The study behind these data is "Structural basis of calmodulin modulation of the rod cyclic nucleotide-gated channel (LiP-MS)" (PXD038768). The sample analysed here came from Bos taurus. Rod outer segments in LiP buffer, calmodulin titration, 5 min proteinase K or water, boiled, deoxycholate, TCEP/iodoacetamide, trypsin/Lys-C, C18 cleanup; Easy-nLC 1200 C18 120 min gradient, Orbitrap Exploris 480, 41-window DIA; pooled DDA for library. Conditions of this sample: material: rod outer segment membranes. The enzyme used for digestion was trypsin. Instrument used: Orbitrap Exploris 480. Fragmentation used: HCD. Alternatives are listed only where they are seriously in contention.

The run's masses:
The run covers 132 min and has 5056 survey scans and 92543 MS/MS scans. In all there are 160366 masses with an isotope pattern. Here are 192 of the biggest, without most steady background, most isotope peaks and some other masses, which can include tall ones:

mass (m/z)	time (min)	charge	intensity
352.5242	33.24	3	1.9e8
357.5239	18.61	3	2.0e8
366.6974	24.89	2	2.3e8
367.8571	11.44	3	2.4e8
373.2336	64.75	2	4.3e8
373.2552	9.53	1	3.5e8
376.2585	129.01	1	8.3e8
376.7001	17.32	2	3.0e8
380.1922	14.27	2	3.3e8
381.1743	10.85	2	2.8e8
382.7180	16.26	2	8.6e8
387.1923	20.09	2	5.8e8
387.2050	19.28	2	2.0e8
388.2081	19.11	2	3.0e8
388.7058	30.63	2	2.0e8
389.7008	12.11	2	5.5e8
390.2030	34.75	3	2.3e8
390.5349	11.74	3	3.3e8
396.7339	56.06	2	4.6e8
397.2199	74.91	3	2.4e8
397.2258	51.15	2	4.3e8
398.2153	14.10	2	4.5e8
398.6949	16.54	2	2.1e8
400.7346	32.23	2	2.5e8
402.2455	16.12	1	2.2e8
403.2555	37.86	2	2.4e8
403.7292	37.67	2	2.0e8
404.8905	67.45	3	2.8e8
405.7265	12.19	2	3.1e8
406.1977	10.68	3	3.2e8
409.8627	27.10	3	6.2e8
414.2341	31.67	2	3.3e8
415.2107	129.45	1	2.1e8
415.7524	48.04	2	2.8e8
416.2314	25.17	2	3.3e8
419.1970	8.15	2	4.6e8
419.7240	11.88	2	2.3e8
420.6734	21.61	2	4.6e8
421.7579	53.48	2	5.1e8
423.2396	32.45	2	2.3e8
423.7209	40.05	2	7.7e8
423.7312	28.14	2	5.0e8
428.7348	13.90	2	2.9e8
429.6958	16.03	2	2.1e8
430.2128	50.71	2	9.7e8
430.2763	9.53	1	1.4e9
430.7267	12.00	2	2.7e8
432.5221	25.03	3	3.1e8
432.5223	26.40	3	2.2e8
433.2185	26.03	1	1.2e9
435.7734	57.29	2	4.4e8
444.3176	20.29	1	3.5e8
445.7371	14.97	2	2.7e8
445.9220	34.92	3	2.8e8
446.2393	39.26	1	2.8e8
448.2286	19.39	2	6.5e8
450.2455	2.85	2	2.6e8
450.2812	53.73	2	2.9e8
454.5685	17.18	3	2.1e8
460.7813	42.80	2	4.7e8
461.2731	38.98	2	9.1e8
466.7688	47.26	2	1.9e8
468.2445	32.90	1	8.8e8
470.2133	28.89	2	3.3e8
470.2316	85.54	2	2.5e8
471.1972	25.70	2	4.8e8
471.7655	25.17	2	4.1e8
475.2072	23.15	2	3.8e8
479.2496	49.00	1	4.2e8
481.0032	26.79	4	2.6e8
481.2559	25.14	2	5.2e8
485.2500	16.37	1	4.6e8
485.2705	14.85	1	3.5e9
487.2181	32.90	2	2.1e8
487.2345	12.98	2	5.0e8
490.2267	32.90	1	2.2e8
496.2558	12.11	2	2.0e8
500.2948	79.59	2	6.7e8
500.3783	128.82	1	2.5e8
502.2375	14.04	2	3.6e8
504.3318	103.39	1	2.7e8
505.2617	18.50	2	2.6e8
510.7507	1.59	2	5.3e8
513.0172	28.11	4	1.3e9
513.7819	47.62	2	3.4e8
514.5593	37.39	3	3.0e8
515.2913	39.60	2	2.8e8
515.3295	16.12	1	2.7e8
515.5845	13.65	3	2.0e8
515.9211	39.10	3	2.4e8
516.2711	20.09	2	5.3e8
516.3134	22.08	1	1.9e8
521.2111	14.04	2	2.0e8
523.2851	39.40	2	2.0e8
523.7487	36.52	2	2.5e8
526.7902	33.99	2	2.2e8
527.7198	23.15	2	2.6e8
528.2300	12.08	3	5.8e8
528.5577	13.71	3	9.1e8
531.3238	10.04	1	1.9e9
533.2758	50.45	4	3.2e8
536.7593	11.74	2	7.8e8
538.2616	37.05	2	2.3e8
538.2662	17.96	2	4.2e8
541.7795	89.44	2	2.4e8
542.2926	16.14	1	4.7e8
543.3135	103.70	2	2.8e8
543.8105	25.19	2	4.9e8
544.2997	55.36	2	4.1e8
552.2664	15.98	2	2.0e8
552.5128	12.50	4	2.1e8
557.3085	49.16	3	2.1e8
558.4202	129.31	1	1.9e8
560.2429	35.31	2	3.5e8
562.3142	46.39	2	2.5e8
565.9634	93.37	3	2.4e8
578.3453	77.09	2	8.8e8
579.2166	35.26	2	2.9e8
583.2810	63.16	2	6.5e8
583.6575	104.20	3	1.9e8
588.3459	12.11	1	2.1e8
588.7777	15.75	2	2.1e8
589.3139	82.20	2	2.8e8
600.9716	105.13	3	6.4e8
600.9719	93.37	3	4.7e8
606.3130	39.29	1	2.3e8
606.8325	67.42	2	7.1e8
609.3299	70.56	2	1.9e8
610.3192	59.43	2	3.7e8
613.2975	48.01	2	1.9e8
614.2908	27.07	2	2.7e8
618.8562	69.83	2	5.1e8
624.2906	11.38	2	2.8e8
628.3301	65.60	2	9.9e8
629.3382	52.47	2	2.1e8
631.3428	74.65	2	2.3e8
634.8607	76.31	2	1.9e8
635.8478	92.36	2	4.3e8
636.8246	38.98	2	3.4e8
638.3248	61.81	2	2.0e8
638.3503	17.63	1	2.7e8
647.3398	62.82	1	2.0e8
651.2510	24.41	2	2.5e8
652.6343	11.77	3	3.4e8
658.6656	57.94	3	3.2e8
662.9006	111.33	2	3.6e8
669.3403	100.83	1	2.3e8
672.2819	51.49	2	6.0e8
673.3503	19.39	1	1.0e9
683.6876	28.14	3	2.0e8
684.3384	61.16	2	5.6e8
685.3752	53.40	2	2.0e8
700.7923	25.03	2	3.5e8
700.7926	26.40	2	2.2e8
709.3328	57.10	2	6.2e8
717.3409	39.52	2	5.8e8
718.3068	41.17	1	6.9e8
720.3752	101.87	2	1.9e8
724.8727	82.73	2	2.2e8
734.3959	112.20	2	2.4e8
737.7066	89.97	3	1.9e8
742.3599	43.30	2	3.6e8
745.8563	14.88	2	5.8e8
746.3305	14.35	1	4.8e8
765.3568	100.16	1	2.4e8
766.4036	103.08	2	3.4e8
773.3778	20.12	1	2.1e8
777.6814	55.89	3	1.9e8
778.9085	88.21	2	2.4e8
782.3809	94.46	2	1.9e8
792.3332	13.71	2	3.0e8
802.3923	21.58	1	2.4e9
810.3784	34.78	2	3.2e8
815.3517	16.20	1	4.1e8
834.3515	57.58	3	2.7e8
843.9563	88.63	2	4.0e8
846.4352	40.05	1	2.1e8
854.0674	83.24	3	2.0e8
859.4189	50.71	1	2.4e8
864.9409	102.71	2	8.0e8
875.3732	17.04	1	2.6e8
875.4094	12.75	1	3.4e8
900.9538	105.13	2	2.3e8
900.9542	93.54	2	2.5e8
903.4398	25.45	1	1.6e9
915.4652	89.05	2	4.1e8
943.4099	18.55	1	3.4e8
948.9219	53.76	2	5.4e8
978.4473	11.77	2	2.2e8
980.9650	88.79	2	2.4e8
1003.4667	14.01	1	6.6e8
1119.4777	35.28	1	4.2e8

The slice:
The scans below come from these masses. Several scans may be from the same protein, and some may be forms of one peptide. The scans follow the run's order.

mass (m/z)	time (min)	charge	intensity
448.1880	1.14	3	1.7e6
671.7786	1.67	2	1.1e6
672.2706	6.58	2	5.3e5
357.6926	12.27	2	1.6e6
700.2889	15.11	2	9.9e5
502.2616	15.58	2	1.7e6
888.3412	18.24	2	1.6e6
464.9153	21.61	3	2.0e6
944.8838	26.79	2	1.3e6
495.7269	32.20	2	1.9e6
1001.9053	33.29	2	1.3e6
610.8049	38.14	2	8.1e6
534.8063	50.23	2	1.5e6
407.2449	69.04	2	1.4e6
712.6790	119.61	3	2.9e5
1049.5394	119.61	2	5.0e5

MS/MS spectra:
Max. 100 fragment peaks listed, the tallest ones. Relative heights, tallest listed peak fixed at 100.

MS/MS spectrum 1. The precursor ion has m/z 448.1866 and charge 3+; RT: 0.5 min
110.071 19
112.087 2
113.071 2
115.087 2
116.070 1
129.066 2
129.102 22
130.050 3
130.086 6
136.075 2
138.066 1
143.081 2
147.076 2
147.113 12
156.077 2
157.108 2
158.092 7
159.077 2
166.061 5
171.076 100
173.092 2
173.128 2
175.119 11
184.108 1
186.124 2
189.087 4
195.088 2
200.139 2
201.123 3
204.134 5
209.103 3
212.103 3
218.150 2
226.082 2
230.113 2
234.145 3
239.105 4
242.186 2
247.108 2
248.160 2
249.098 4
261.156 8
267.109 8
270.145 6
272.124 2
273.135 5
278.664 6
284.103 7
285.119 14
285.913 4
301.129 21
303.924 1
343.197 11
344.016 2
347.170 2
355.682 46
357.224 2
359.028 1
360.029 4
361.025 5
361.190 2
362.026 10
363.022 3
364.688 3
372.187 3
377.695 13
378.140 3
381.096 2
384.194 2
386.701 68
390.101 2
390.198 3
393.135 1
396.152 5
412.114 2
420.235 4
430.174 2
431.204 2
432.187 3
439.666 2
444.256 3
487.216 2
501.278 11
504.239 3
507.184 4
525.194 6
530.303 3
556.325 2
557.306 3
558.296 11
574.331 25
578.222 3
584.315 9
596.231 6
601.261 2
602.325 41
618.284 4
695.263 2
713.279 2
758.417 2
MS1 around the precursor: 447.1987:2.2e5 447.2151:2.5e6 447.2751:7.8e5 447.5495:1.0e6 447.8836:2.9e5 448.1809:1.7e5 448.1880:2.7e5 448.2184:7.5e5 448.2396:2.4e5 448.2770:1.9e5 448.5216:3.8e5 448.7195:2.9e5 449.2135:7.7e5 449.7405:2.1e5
Fragment assignments: 147.113: y1 +K; 204.134: y2 +G; 261.156: y3 +G; 390.198: y4 +E; 504.239: y5 +N; 618.284: y6 +N; 267.109: b2 +EH; 396.152: b3 +E; 525.194: b4 +E; 596.231: b5 +A; 129.102: y1-H2O; 130.086: y1-NH3; 186.124: y2-H2O; 372.187: y4-H2O; 487.216: y5-NH3; 601.261: y6-NH3; 301.129: y6-NH3++; 249.098: b2-H2O; 378.140: b3-H2O; 507.184: b4-H2O; 578.222: b5-H2O; 110.071: imm(H)
Assignment: EHEEAENNEGGK
Estimated confidence: 0.99
From: Solute carrier family 12 member 5 (SLC12A5, A8KC65)

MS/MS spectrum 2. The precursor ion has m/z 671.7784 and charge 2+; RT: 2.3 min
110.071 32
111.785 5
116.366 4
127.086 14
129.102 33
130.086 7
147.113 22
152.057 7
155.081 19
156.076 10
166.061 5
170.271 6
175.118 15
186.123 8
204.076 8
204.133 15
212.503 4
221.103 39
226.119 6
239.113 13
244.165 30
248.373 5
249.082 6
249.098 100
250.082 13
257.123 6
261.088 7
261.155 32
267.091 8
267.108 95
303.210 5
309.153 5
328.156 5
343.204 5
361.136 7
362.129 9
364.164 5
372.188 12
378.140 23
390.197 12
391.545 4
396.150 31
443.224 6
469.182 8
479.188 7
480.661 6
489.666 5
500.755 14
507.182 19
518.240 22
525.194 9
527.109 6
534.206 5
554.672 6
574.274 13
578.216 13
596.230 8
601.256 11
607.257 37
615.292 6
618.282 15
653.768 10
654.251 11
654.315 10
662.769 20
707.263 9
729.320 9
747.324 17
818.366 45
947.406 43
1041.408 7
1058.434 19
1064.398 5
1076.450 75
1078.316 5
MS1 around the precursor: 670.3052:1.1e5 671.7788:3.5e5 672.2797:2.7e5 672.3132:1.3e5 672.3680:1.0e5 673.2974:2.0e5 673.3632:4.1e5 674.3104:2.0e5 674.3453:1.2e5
The same neutral mass as scan 1, at another charge, but 2 min later. Recurring here: that scan's b3, b4, b5, y1, y2, y3, y4 and y6.
Fragment assignments: 147.113: y1 +K; 204.133: y2 +G; 261.155: y3 +G; 390.197: y4 +E; 618.282: y6 +NN; 747.324: y7 +E; 818.366: y8 +A; 947.406: y9 +E; 1076.450: y10 +E; 607.257: y11++ +H; 267.108: b2 +EH; 396.150: b3 +E; 525.194: b4 +E; 596.230: b5 +A; 129.102: y1-H2O; 130.086: y1-NH3; 186.123: y2-H2O; 372.188: y4-H2O; 601.256: y6-NH3; 729.320: y7-H2O; 1058.434: y10-H2O; 249.098: b2-H2O; 378.140: b3-H2O; 507.182: b4-H2O; 578.216: b5-H2O; 707.263: b6-H2O; 1064.398: b9-H2O; 239.113: a2; 662.769: precursor-H2O++; 110.071: imm(H)
Assignment: EHEEAENNEGGK
Estimated confidence: 0.99
From: Solute carrier family 12 member 5 (SLC12A5, A8KC65)

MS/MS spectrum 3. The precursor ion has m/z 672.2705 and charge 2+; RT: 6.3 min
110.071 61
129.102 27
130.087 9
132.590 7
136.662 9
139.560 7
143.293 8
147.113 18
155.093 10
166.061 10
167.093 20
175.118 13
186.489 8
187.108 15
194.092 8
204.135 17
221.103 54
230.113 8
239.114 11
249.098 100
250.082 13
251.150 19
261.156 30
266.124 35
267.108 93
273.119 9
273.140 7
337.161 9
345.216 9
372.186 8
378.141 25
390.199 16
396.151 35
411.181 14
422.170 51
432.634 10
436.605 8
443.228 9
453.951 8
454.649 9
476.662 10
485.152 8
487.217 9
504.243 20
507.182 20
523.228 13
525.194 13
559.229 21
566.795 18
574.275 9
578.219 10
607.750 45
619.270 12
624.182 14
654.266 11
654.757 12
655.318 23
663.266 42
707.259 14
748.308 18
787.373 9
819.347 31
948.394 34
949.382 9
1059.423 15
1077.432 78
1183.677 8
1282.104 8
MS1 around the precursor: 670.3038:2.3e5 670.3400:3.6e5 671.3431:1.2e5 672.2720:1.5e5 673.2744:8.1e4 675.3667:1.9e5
Against scan 2, the neutral mass is about 0.98 Da heavier. The peaks in common include scan 2's b2, b3, b4, y1, y2, y3 and y4. Moved by the same mass: that scan's y6 to 619.270, y7 to 748.308, y8 to 819.347, y9 to 948.394, y10 to 1077.432.
Fragment assignments: 147.113: y1 +K; 204.135: y2 +G; 261.156: y3 +G; 390.199: y4 +E; 504.243: y5 +N; 619.270: y6 +N(+0.98); 748.308: y7 +E; 819.347: y8 +A; 948.394: y9 +E; 1077.432: y10 +E; 607.750: y11++ +H; 267.108: b2 +EH; 396.151: b3 +E; 525.194: b4 +E; 129.102: y1-H2O; 130.087: y1-NH3; 187.108: y2-NH3; 372.186: y4-H2O; 487.217: y5-NH3; 1059.423: y10-H2O; 249.098: b2-H2O; 378.141: b3-H2O; 507.182: b4-H2O; 578.219: b5-H2O; 707.259: b6-H2O; 239.114: a2; 663.266: precursor-H2O++; 110.071: imm(H)
Assignment: EHEEAEN(+0.98)NEGGK
Estimated confidence: 0.90
Other possibilities: EHEEAENN(+0.98)EGGK, 0.05
These differ only in where the modification sits.
From: Solute carrier family 12 member 5 (SLC12A5, A8KC65)

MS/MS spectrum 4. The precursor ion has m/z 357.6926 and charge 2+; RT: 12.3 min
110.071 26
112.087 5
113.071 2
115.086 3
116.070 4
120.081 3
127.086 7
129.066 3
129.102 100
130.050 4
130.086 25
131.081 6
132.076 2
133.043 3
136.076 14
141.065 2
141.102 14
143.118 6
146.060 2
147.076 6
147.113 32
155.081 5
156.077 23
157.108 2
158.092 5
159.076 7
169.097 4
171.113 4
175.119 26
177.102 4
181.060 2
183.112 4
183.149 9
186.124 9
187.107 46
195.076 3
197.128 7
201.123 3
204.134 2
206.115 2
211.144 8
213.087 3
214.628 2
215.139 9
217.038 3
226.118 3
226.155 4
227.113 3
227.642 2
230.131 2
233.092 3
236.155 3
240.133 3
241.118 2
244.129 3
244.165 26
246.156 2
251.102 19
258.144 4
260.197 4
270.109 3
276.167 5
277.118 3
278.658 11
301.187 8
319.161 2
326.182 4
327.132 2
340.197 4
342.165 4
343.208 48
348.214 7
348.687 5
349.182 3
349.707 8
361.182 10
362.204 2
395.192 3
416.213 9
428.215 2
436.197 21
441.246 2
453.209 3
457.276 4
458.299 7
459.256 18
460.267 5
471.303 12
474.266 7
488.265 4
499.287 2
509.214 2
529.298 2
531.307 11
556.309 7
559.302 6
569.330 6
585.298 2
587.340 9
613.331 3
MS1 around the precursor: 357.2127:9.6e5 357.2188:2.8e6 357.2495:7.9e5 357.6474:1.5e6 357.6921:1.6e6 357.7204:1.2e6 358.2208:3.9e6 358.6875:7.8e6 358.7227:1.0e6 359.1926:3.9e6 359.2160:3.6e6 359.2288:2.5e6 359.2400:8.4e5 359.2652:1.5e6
Fragment assignments: 147.113: y1 +K; 204.134: y2 +G; 362.204: y4 +GT; 459.256: y5 +P; 230.131: y5++; 556.309: y6 +P; 278.658: y6++; 613.331: y7 +G; 159.076: b2 +TG; 129.102: y1-H2O; 130.086: y1-NH3; 186.124: y2-H2O; 187.107: y2-NH3; 441.246: y5-H2O; 141.065: b2-H2O; 131.081: a2; 348.687: precursor-H2O++; 349.182: precursor-NH3++
Assignment: TGPPGTGK
Estimated confidence: 0.99
From: Mitochondrial inner membrane m-AAA protease component AFG3L2 (AFG3L2, Q2KJI7)

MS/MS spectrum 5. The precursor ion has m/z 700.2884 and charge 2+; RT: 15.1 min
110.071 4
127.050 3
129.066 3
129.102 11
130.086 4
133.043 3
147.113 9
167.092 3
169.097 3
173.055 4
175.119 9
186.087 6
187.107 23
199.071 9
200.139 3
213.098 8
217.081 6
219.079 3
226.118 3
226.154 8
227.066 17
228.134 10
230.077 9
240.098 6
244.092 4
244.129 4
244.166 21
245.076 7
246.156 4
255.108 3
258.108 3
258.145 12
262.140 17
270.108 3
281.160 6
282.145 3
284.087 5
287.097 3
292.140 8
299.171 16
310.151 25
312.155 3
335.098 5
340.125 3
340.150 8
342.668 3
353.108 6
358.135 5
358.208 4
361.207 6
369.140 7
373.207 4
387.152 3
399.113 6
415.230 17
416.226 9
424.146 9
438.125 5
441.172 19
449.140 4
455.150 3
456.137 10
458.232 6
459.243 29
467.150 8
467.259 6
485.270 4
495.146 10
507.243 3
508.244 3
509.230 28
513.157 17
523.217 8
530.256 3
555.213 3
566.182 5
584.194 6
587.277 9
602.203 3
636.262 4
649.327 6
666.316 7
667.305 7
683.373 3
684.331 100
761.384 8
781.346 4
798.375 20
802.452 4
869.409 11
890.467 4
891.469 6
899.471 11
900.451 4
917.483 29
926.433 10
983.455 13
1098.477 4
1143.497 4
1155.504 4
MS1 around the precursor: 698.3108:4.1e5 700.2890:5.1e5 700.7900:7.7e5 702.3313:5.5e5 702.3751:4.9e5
Fragment assignments: 147.113: y1 +K; 244.166: y2 +P; 358.208: y3 +N; 415.230: y4 +G; 530.256: y5 +D; 587.277: y6 +G; 684.331: y7 +P; 342.668: y7++; 798.375: y8 +N; 869.409: y9 +A; 926.433: y10 +G; 983.455: y11 +G; 1098.477: y12 +D; 1155.504: y13 +G; 245.076: b2 +ED; 602.203: b7; 129.102: y1-H2O; 130.086: y1-NH3; 226.154: y2-H2O; 666.316: y7-H2O; 667.305: y7-NH3; 781.346: y8-NH3; 227.066: b2-H2O; 284.087: b3-H2O; 399.113: b4-H2O; 456.137: b5-H2O; 513.157: b6-H2O; 584.194: b7-H2O; 217.081: a2; 186.087: internal-GGA; 230.077: internal-GDG; 270.108: internal-PGD; 287.097: internal-DGN; 441.172: internal-PGDGN
Assignment: EDGDGGANPGDGNPK
Estimated confidence: 0.99
From: Solute carrier family 12 member 5 (SLC12A5, A8KC65)

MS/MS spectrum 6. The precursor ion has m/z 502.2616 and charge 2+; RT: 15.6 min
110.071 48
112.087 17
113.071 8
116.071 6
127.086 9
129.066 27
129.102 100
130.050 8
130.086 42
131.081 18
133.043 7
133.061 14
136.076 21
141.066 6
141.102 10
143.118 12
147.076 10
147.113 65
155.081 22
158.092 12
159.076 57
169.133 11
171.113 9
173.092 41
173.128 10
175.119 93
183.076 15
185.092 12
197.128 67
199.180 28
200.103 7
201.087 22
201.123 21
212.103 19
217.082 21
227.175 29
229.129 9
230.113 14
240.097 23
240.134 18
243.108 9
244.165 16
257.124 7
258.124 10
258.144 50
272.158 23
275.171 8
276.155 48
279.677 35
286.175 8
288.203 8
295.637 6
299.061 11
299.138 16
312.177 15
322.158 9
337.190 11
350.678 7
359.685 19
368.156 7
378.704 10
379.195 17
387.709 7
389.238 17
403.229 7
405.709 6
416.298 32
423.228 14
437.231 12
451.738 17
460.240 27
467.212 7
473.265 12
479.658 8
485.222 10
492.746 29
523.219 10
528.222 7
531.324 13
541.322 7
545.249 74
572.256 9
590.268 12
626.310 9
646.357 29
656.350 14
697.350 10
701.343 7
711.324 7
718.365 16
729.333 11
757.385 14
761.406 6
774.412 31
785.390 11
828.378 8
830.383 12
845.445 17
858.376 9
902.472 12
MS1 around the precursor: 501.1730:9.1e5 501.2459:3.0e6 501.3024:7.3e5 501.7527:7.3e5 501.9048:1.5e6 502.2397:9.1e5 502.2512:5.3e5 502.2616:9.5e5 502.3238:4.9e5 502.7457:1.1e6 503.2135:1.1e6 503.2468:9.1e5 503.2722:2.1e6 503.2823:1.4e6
Fragment assignments: 147.113: y1 +K; 416.298: y3 +LR; 531.324: y4 +D; 646.357: y5 +D; 774.412: y6 +Q; 387.709: y6++; 845.445: y7 +A; 423.228: y7++; 902.472: y8 +G; 451.738: y8++; 159.076: b2 +TG; 230.113: b3 +A; 129.102: y1-H2O; 130.086: y1-NH3; 757.385: y6-NH3; 378.704: y6-H2O++; 379.195: y6-NH3++; 141.066: b2-H2O; 212.103: b3-H2O; 131.081: a2; 257.124: internal-GAQ; 112.087: imm(R-NH3)
Assignment: TGAQDDLRK
Estimated confidence: 0.99
From: Mitochondrial inner membrane m-AAA protease component AFG3L2 (AFG3L2, Q2KJI7)

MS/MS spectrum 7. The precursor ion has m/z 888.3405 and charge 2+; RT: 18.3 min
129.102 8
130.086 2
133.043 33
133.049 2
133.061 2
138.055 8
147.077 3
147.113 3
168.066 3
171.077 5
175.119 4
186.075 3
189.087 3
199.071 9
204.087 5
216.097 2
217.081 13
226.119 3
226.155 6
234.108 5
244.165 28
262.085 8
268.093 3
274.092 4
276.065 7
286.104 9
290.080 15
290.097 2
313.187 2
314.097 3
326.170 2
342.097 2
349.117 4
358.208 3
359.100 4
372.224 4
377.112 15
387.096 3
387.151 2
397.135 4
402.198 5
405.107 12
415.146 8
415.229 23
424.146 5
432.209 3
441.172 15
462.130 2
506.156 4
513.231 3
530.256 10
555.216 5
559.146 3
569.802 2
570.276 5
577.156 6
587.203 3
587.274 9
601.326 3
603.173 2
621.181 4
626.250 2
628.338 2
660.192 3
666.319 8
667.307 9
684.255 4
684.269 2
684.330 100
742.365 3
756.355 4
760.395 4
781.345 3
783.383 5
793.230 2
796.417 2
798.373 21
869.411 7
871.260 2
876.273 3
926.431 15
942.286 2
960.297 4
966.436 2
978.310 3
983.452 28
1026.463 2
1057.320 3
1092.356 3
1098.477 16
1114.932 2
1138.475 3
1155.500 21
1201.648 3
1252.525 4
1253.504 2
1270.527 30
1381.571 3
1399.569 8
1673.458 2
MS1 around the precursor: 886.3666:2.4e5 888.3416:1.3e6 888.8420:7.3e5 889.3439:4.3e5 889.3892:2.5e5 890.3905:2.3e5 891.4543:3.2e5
Relative to scan 5, this peptide measures about 376.10 Da heavier. Shared peaks include that scan's y6, y7, y8, y9, y10, y11, y12 and y13. Shifted by that mass: scan 5's b2 to 621.181 (b5 here), b7 to 978.310 (b10 here).
Fragment assignments: 147.113: y1 +K; 244.165: y2 +P; 358.208: y3 +N; 415.229: y4 +G; 530.256: y5 +D; 587.274: y6 +G; 684.330: y7 +P; 798.373: y8 +N; 869.411: y9 +A; 926.431: y10 +G; 983.452: y11 +G; 1098.477: y12 +D; 1155.500: y13 +G; 1270.527: y14 +D; 1399.569: y15 +E; 217.081: b2 +TD; 377.112: b3 +C(+57.02); 506.156: b4 +E; 621.181: b5 +D; 793.230: b7 +GD; 978.310: b10 +GGA; 1092.356: b11 +N; 129.102: y1-H2O; 130.086: y1-NH3; 226.155: y2-H2O; 513.231: y5-NH3; 666.319: y7-H2O; 667.307: y7-NH3; 781.345: y8-NH3; 1138.475: y13-NH3; 1252.525: y14-H2O; 1253.504: y14-NH3; 1381.571: y15-H2O; 199.071: b2-H2O; 359.100: b3-H2O; 603.173: b5-H2O; 660.192: b6-H2O; 960.297: b10-H2O; 189.087: a2; 349.117: a3; 262.085: internal-C(+57.02)E-CO; 276.065: internal-DC(+57.02); 290.080: internal-C(+57.02)E; 387.096: internal-DC(+57.02)E-H2O; 405.107: internal-DC(+57.02)E; 441.172: internal-PGDGN; 462.130: internal-C(+57.02)EDG; 133.043: imm(C(cam))
Assignment: TDC(+57.02)EDGDGGANPGDGNPK
Estimated confidence: 0.99
From: Solute carrier family 12 member 5 (SLC12A5, A8KC65)

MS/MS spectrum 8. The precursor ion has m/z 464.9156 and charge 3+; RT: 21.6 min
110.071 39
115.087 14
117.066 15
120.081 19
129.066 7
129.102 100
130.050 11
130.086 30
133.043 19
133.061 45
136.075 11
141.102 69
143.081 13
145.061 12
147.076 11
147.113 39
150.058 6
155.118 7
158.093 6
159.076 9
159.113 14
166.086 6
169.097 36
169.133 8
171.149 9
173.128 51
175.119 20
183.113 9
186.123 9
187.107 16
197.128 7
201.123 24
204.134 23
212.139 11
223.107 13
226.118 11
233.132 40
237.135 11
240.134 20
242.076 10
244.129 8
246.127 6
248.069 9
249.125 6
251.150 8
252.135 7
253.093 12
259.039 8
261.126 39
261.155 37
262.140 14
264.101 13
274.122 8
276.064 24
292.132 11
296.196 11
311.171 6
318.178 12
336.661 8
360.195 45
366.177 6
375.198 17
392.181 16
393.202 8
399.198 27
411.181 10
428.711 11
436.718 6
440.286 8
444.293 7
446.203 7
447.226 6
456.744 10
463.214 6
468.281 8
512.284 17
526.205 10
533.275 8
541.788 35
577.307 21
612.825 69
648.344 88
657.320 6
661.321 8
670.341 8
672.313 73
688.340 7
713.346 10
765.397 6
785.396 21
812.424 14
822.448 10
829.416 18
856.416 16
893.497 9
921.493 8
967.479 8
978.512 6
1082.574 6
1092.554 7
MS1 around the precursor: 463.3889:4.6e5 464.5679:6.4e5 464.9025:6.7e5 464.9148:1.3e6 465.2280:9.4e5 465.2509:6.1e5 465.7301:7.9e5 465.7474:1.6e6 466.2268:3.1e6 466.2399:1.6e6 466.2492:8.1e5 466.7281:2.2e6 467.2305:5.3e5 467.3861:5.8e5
Fragment assignments: 147.113: y1 +K; 204.134: y2 +G; 261.155: y3 +G; 318.178: y4 +G; 375.198: y5 +G; 829.416: y11; 1082.574: y13 +PR; 541.788: y13++; 577.307: y14++ +A; 612.825: y15++ +A; 648.344: y16++ +A; 169.097: b2 +PA; 240.134: b3 +A; 311.171: b4 +A; 129.102: y1-H2O; 130.086: y1-NH3; 186.123: y2-H2O; 187.107: y2-NH3; 244.129: y3-NH3; 533.275: y13-NH3++; 141.102: a2; 212.139: a3
Assignment: PAAAPRPSGGGVGGGGK
Estimated confidence: 0.99
From: Mitochondrial inner membrane m-AAA protease component AFG3L2 (AFG3L2, Q2KJI7)

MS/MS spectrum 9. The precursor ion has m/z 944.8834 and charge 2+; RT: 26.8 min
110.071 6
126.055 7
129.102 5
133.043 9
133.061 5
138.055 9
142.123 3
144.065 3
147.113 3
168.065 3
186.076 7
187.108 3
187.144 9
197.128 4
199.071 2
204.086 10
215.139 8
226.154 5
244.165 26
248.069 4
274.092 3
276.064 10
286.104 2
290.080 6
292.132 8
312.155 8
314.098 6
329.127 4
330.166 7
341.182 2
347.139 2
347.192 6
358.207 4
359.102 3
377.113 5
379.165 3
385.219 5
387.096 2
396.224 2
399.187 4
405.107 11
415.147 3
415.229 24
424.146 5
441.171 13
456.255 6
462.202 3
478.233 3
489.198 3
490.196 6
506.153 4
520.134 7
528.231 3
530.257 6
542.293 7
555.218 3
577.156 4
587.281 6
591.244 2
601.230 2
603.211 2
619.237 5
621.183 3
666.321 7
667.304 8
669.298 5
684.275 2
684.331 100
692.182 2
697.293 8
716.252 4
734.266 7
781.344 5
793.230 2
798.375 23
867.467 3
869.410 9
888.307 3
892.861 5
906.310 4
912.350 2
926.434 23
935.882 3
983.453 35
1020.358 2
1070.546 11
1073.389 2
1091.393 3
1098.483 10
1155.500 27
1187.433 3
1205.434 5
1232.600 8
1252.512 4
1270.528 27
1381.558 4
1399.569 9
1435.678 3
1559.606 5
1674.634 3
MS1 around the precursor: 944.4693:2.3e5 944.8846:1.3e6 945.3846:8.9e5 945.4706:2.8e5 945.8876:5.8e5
Compared with scan 7, this peptide measures about 113.09 Da heavier. Recurring here: that scan's y8, y9, y10, y11, y12, y13, y14 and y15. Shifted by that mass: that scan's b2 to 330.166 (b3 here), b3 to 490.196 (b4 here), b4 to 619.237 (b5 here), b5 to 734.266 (b6 here), b7 to 906.310 (b8 here).
Fragment assignments: 147.113: y1 +K; 244.165: y2 +P; 358.207: y3 +N; 415.229: y4 +G; 530.257: y5 +D; 587.281: y6 +G; 684.331: y7 +P; 798.375: y8 +N; 869.410: y9 +A; 926.434: y10 +G; 983.453: y11 +G; 1098.483: y12 +D; 1155.500: y13 +G; 1270.528: y14 +D; 1399.569: y15 +E; 1559.606: y16 +C(+57.02); 1674.634: y17 +D; 215.139: b2 +LT; 330.166: b3 +D; 490.196: b4 +C(+57.02); 619.237: b5 +E; 734.266: b6 +D; 906.310: b8 +GD; 1020.358: b10 +GG; 1091.393: b11 +A; 1205.434: b12 +N; 129.102: y1-H2O; 226.154: y2-H2O; 341.182: y3-NH3; 666.321: y7-H2O; 667.304: y7-NH3; 781.344: y8-NH3; 1252.512: y14-H2O; 1381.558: y15-H2O; 197.128: b2-H2O; 312.155: b3-H2O; 601.230: b5-H2O; 716.252: b6-H2O; 888.307: b8-H2O; 1073.389: b11-H2O; 1187.433: b12-H2O; 187.144: a2; 462.202: a4; 591.244: a5; 935.882: precursor-H2O++; 248.069: internal-DC(+57.02)-CO; 276.064: internal-DC(+57.02); 290.080: internal-C(+57.02)E; 359.102: internal-TDC(+57.02)-H2O; 377.113: internal-TDC(+57.02); 387.096: internal-DC(+57.02)E-H2O; 405.107: internal-DC(+57.02)E; 441.171: internal-PGDGN; 506.153: internal-TDC(+57.02)E; 520.134: internal-DC(+57.02)ED; 133.043: imm(C(cam))
Assignment: LTDC(+57.02)EDGDGGANPGDGNPK
Estimated confidence: 0.99
From: Solute carrier family 12 member 5 (SLC12A5, A8KC65)

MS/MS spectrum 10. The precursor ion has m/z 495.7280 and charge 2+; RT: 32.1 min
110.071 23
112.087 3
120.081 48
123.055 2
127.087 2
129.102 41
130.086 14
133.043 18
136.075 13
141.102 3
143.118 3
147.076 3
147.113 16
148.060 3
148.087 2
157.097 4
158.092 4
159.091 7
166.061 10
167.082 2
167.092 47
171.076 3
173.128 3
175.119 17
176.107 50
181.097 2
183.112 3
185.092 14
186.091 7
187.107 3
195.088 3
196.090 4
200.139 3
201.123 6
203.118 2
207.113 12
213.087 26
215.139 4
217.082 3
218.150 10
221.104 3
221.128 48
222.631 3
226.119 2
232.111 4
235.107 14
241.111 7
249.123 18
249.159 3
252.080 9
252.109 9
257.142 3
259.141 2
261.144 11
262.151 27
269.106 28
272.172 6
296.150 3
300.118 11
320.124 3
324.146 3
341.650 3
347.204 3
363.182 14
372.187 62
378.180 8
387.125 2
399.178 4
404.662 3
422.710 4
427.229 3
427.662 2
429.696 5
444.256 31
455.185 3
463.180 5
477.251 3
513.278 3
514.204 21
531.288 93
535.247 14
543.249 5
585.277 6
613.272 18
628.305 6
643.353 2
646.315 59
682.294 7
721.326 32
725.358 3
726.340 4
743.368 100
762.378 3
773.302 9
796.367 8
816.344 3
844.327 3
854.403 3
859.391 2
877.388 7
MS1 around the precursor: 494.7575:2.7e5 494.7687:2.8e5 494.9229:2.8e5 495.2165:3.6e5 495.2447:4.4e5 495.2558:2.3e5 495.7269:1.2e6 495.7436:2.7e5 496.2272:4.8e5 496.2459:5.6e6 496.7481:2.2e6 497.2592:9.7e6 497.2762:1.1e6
Fragment assignments: 147.113: y1 +K; 218.150: y2 +A; 378.180: y3 +C(+57.02); 477.251: y4 +V; 796.367: y7 +GFD; 252.109: b2 +H(+57.02)G; 399.178: b3 +F; 514.204: b4 +D; 613.272: b5 +V; 773.302: b6 +C(+57.02); 129.102: y1-H2O; 130.086: y1-NH3; 200.139: y2-H2O; 201.123: y2-NH3; 721.326: y6-H2O; 167.092: a1; 585.277: a5; 320.124: internal-GFD; 110.071: imm(H); 120.081: imm(F); 133.043: imm(C(cam))
Assignment: H(+57.02)GFDVC(+57.02)AK
Estimated confidence: 0.55
Other possibilities: (+57.02)-HGFDVC(+57.02)AK, 0.35
These differ only in where the modification sits.
From: Solute carrier family 12 member 5 (SLC12A5, A8KC65)

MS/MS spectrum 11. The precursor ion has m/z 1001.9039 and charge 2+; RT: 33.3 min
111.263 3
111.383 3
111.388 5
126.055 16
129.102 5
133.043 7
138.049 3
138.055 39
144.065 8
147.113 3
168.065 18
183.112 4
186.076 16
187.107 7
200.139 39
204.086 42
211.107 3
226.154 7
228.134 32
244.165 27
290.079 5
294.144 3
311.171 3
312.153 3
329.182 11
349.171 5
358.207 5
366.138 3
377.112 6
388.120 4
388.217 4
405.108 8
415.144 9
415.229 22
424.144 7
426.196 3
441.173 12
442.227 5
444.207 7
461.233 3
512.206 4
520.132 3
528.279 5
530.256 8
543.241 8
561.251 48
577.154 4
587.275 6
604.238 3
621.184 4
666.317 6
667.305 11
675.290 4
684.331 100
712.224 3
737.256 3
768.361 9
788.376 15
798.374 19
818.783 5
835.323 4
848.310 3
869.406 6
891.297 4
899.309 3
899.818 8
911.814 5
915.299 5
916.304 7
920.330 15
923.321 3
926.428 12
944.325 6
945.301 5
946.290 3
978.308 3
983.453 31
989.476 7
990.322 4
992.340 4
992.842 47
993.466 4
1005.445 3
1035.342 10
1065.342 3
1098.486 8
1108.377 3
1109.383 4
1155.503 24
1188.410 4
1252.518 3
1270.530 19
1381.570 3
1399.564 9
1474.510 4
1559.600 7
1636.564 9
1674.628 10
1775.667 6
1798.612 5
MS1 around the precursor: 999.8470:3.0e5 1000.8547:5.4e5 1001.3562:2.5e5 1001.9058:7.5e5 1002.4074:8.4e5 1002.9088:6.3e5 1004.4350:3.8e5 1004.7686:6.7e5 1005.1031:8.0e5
Compared with scan 9, this peptide measures about 114.04 Da heavier. Shared peaks include scan 9's y10, y11, y12, y13, y14, y15, y16 and y17. Moved by the same mass: that scan's b2 to 329.182 (b3 here), b3 to 444.207 (b4 here), b4 to 604.238 (b5 here), b6 to 848.310 (b7 here).
Fragment assignments: 147.113: y1 +K; 244.165: y2 +P; 358.207: y3 +N; 415.229: y4 +G; 530.256: y5 +D; 587.275: y6 +G; 684.331: y7 +P; 798.374: y8 +N; 869.406: y9 +A; 926.428: y10 +G; 983.453: y11 +G; 1098.486: y12 +D; 1155.503: y13 +G; 1270.530: y14 +D; 1399.564: y15 +E; 1559.600: y16 +C(+57.02); 1674.628: y17 +D; 1775.667: y18 +T; 228.134: b2 +NL; 329.182: b3 +T; 444.207: b4 +D; 604.238: b5 +C(+57.02); 848.310: b7 +ED; 129.102: y1-H2O; 226.154: y2-H2O; 666.317: y7-H2O; 667.305: y7-NH3; 1252.518: y14-H2O; 1381.570: y15-H2O; 211.107: b2-NH3; 311.171: b3-H2O; 312.153: b3-NH3; 426.196: b4-H2O; 1188.410: b12-NH3; 200.139: a2; 290.079: internal-C(+57.02)E; 377.112: internal-TDC(+57.02); 405.108: internal-DC(+57.02)E; 441.173: internal-PGDGN; 520.132: internal-DC(+57.02)ED; 133.043: imm(C(cam))
Assignment: NLTDC(+57.02)EDGDGGANPGDGNPK
Estimated confidence: 0.99
From: Solute carrier family 12 member 5 (SLC12A5, A8KC65)

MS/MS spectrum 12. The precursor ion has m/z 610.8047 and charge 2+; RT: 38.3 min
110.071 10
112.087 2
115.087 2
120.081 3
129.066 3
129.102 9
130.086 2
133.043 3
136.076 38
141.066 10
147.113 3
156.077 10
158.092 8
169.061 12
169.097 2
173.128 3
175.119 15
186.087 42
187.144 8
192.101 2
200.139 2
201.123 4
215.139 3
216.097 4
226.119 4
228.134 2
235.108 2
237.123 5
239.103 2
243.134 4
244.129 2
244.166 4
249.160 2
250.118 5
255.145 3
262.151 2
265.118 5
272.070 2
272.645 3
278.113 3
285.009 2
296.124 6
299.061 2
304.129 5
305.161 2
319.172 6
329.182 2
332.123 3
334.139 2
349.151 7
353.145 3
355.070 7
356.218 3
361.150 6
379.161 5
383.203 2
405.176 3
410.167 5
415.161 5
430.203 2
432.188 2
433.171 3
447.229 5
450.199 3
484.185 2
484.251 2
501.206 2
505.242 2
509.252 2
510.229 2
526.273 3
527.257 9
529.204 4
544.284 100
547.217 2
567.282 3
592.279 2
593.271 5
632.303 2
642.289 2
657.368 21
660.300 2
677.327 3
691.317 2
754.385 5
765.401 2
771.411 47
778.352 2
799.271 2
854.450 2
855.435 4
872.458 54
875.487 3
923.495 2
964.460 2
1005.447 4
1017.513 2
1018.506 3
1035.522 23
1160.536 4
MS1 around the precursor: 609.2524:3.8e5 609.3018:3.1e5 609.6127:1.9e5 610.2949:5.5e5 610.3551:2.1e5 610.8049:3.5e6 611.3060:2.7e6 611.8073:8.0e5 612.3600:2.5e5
Fragment assignments: 175.119: y1 +R; 262.151: y2 +S; 319.172: y3 +G; 447.229: y4 +Q; 544.284: y5 +P; 272.645: y5++; 657.368: y6 +L; 771.411: y7 +N; 872.458: y8 +T; 1035.522: y9 +Y; 186.087: b2 +AN; 349.151: b3 +Y; 450.199: b4 +T; 677.327: b6 +NL; 430.203: y4-NH3; 526.273: y5-H2O; 527.257: y5-NH3; 754.385: y7-NH3; 854.450: y8-H2O; 855.435: y8-NH3; 1017.513: y9-H2O; 169.061: b2-NH3; 332.123: b3-NH3; 432.188: b4-H2O; 433.171: b4-NH3; 547.217: b5-NH3; 660.300: b6-NH3; 158.092: a2; 200.139: internal-NL-CO; 216.097: internal-TN; 226.119: internal-PQ; 228.134: internal-NL; 237.123: internal-YT-CO; 250.118: internal-NY-CO; 265.118: internal-YT; 278.113: internal-NY; 329.182: internal-TNL; 361.150: internal-NYT-H2O; 379.161: internal-NYT; 112.087: imm(R-NH3); 136.076: imm(Y)
Assignment: ANYTNLPQGSR
Estimated confidence: 0.99
From: Solute carrier family 12 member 5 (SLC12A5, A8KC65)

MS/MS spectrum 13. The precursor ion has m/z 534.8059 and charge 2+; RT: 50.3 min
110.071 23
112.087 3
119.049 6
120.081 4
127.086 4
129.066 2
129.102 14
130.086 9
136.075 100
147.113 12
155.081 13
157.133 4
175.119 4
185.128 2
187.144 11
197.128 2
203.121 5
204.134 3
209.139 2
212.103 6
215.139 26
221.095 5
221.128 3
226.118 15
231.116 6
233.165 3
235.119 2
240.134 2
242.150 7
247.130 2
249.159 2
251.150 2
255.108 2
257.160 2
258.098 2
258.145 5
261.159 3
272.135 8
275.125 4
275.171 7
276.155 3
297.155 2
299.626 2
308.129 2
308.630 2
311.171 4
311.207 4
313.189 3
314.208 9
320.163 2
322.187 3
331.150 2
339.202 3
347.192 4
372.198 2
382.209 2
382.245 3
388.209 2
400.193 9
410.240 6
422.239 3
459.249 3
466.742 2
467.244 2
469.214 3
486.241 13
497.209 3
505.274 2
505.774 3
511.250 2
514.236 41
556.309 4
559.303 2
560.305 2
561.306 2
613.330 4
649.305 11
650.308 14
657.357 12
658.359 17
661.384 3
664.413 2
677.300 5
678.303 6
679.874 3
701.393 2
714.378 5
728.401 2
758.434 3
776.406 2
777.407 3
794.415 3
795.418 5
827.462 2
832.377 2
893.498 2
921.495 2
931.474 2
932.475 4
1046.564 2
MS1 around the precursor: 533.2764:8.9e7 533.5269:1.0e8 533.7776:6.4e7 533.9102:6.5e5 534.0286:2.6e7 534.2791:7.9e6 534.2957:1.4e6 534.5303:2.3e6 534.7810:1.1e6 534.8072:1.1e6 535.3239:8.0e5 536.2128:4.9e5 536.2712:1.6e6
Relative to scan 4, this peptide measures about 354.23 Da heavier. Recurring here: scan 4's y1, y2, y6 and y7.
Fragment assignments: 147.113: y1 +K; 204.134: y2 +G; 556.309: y6; 613.330: y7 +G; 714.378: y8 +T; 827.462: y9 +L; 129.066: b2 +GA; 242.150: b3 +I; 129.102: y1-H2O; 130.086: y1-NH3
Assignment: GAILTGPPGTGK
Estimated confidence: 0.90
From: Mitochondrial inner membrane m-AAA protease component AFG3L2 (AFG3L2, Q2KJI7)
Probably mixed in: RDQNYPGAIAIHHPNVAEK/4 at m/z 533.28, with 272.135: b2; 276.155: y2; 347.192: y3; 400.193: b3; 514.236: b4; 560.305: y5; 657.357: y6; 677.300: b5; 794.415: y7; 931.474: y8

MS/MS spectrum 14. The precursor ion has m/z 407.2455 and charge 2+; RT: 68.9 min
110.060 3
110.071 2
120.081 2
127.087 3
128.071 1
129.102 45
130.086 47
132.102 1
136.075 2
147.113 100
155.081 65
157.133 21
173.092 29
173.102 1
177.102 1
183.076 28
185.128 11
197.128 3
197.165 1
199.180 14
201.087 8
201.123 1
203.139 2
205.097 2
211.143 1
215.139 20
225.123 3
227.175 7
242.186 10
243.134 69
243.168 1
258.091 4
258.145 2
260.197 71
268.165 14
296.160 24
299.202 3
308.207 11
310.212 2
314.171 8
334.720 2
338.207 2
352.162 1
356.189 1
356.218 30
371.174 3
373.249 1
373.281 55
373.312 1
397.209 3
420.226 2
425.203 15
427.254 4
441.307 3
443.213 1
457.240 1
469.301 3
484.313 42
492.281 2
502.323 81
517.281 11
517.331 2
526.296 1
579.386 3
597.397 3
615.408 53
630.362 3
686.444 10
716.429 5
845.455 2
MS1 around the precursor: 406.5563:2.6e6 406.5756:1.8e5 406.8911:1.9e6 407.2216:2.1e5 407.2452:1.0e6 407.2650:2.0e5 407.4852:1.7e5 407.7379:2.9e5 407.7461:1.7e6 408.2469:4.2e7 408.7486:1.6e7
Fragment assignments: 147.113: y1 +K; 260.197: y2 +I; 373.281: y3 +L; 517.331: y5 +SG; 716.429: y8 +GAA; 155.081: b2 +PG; 129.102: y1-H2O; 130.086: y1-NH3; 242.186: y2-H2O; 243.168: y2-NH3; 127.087: a2; 258.145: internal-SGL
Assignment: PGAASGLIK
Estimated confidence: 0.98
From: Solute carrier family 12 member 5 (SLC12A5, A8KC65)

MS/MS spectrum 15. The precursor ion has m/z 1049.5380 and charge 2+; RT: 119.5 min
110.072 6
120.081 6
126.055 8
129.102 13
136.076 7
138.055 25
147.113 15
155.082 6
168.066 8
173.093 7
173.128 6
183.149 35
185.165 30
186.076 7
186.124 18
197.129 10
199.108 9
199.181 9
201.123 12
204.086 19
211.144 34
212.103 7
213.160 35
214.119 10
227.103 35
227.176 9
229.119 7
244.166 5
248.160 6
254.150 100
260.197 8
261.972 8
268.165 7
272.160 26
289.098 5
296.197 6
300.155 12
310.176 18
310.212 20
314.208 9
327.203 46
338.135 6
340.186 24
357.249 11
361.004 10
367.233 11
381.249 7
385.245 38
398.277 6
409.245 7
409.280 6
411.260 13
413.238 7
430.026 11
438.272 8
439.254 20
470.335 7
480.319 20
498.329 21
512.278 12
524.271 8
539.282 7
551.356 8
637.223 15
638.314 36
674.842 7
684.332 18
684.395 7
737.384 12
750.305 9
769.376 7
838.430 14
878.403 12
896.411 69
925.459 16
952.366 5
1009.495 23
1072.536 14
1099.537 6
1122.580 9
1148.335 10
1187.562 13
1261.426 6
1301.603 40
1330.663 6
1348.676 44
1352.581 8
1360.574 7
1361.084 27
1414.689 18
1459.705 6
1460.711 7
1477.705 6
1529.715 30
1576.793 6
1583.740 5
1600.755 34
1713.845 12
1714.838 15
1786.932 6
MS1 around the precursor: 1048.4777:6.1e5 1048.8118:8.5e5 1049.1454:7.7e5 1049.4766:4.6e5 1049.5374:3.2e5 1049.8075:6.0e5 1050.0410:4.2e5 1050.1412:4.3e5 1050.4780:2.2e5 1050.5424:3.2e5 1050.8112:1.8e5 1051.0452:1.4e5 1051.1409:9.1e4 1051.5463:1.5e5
Fragment assignments: 147.113: y1 +K; 310.176: y2 +Y; 409.245: y3 +V; 524.271: y4 +D; 638.314: y5 +N; 737.384: y6 +V; 838.430: y7 +T; 925.459: y8 +S; 1072.536: y9 +F; 1187.562: y10 +D; 1301.603: y11 +N; 1414.689: y12 +I; 1529.715: y13 +D; 1600.755: y14 +A; 1713.845: y15 +L; 173.093: b2 +AT; 272.160: b3 +V; 385.245: b4 +L; 498.329: b5 +L; 684.395: b7 +AD; 129.102: y1-H2O; 1583.740: y14-NH3; 155.082: b2-H2O; 254.150: b3-H2O; 367.233: b4-H2O; 480.319: b5-H2O; 551.356: b6-H2O; 244.166: a3; 357.249: a4; 470.335: a5; 296.197: internal-TVL-H2O; 300.155: internal-LAD; 314.208: internal-TVL; 413.238: internal-LLAD; 120.081: imm(F); 136.076: imm(Y); 1714.838: y15 M+1
Assignment: ATVLLADINDFSTVNDVYK
Estimated confidence: 0.99
From: 2-iminobutanoate/2-iminopropanoate deaminase (RIDA, Q3T114)
Probably mixed in: IVNVPNTEEDEHFC(+57.02)DFVDTLTEYQTK/3 at m/z 1048.48, with 213.160: b2; 248.160: y2; 327.203: b3; 539.282: y4; 769.376: y6; 1459.705: y12

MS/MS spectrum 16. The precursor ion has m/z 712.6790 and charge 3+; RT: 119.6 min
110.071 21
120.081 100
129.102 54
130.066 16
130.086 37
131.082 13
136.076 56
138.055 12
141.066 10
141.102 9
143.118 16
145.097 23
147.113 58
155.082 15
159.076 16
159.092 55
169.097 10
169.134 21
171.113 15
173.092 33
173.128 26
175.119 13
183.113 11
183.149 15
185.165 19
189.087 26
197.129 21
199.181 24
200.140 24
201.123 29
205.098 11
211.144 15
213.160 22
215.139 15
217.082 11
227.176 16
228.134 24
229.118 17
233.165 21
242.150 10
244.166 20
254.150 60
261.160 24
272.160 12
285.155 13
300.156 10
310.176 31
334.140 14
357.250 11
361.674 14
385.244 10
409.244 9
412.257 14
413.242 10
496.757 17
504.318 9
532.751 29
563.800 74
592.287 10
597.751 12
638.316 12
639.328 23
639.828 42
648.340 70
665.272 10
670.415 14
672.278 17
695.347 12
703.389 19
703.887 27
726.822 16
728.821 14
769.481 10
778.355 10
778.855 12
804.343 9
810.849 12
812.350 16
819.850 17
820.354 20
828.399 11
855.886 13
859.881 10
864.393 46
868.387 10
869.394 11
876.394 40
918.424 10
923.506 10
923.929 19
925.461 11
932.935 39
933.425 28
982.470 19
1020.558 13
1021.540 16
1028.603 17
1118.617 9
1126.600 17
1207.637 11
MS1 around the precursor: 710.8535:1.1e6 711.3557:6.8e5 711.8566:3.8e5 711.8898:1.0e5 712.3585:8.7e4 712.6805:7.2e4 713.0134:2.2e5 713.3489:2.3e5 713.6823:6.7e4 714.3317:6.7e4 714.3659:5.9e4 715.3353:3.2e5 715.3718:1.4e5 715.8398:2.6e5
Relative to scan 15, this peptide measures about 37.95 Da heavier. The peaks in common include that scan's b2, b3, b4, y1, y2, y3, y5 and y8.
Fragment assignments: 147.113: y1 +K; 310.176: y2 +Y; 409.244: y3 +V; 638.316: y5 +ND; 925.461: y8 +STV; 726.822: y12++; 819.850: y14++ +AD; 876.394: y15++ +L; 932.935: y16++ +L; 982.470: y17++ +V; 173.092: b2 +AT; 272.160: b3 +V; 385.244: b4 +L; 129.102: y1-H2O; 130.086: y1-NH3; 810.849: y14-H2O++; 923.929: y16-H2O++; 155.082: b2-H2O; 254.150: b3-H2O; 145.097: a2; 244.166: a3; 357.250: a4; 300.156: internal-LAD; 413.242: internal-LLAD; 120.081: imm(F); 136.076: imm(Y); 820.354: y14++ M+1
Assignment: ATVLLADINDFSTVNDVYK, carrying a potassium ion in place of a proton (+37.956 Da) at an undetermined site
Estimated confidence: 0.90
From: 2-iminobutanoate/2-iminopropanoate deaminase (RIDA, Q3T114)

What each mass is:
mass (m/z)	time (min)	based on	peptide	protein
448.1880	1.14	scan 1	EHEEAENNEGGK	SLC12A5
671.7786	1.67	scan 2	EHEEAENNEGGK	SLC12A5
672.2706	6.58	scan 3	EHEEAEN(+0.98)NEGGK (site uncertain)	SLC12A5
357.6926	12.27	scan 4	TGPPGTGK	AFG3L2
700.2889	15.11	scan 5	EDGDGGANPGDGNPK	SLC12A5
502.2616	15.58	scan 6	TGAQDDLRK	AFG3L2
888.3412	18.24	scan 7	TDC(+57.02)EDGDGGANPGDGNPK	SLC12A5
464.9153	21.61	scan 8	PAAAPRPSGGGVGGGGK	AFG3L2
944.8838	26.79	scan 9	LTDC(+57.02)EDGDGGANPGDGNPK	SLC12A5
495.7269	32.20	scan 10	H(+57.02)GFDVC(+57.02)AK (site uncertain)	SLC12A5
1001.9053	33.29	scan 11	NLTDC(+57.02)EDGDGGANPGDGNPK	SLC12A5
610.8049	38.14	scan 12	ANYTNLPQGSR	SLC12A5
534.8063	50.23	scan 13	GAILTGPPGTGK	AFG3L2
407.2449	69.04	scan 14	PGAASGLIK	SLC12A5
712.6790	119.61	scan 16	ATVLLADINDFSTVNDVYK with a potassium ion in place of a proton (+37.956 Da); the site is not settled	RIDA
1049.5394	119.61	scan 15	ATVLLADINDFSTVNDVYK	RIDA

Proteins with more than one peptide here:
- Scans 1, 2, 3, 5, 7, 9, 10, 11, 12 and 14: 8 peptides of Solute carrier family 12 member 5 (SLC12A5, A8KC65). These scans cover residues 57-76, 119-141, 350-357 and 400-408 of its 1169 residues.
- Scans 4, 6, 8 and 13: 4 peptides of Mitochondrial inner membrane m-AAA protease component AFG3L2 (AFG3L2, Q2KJI7). These scans cover residues 102-118, 344-355 and 645-653 of its 805 residues.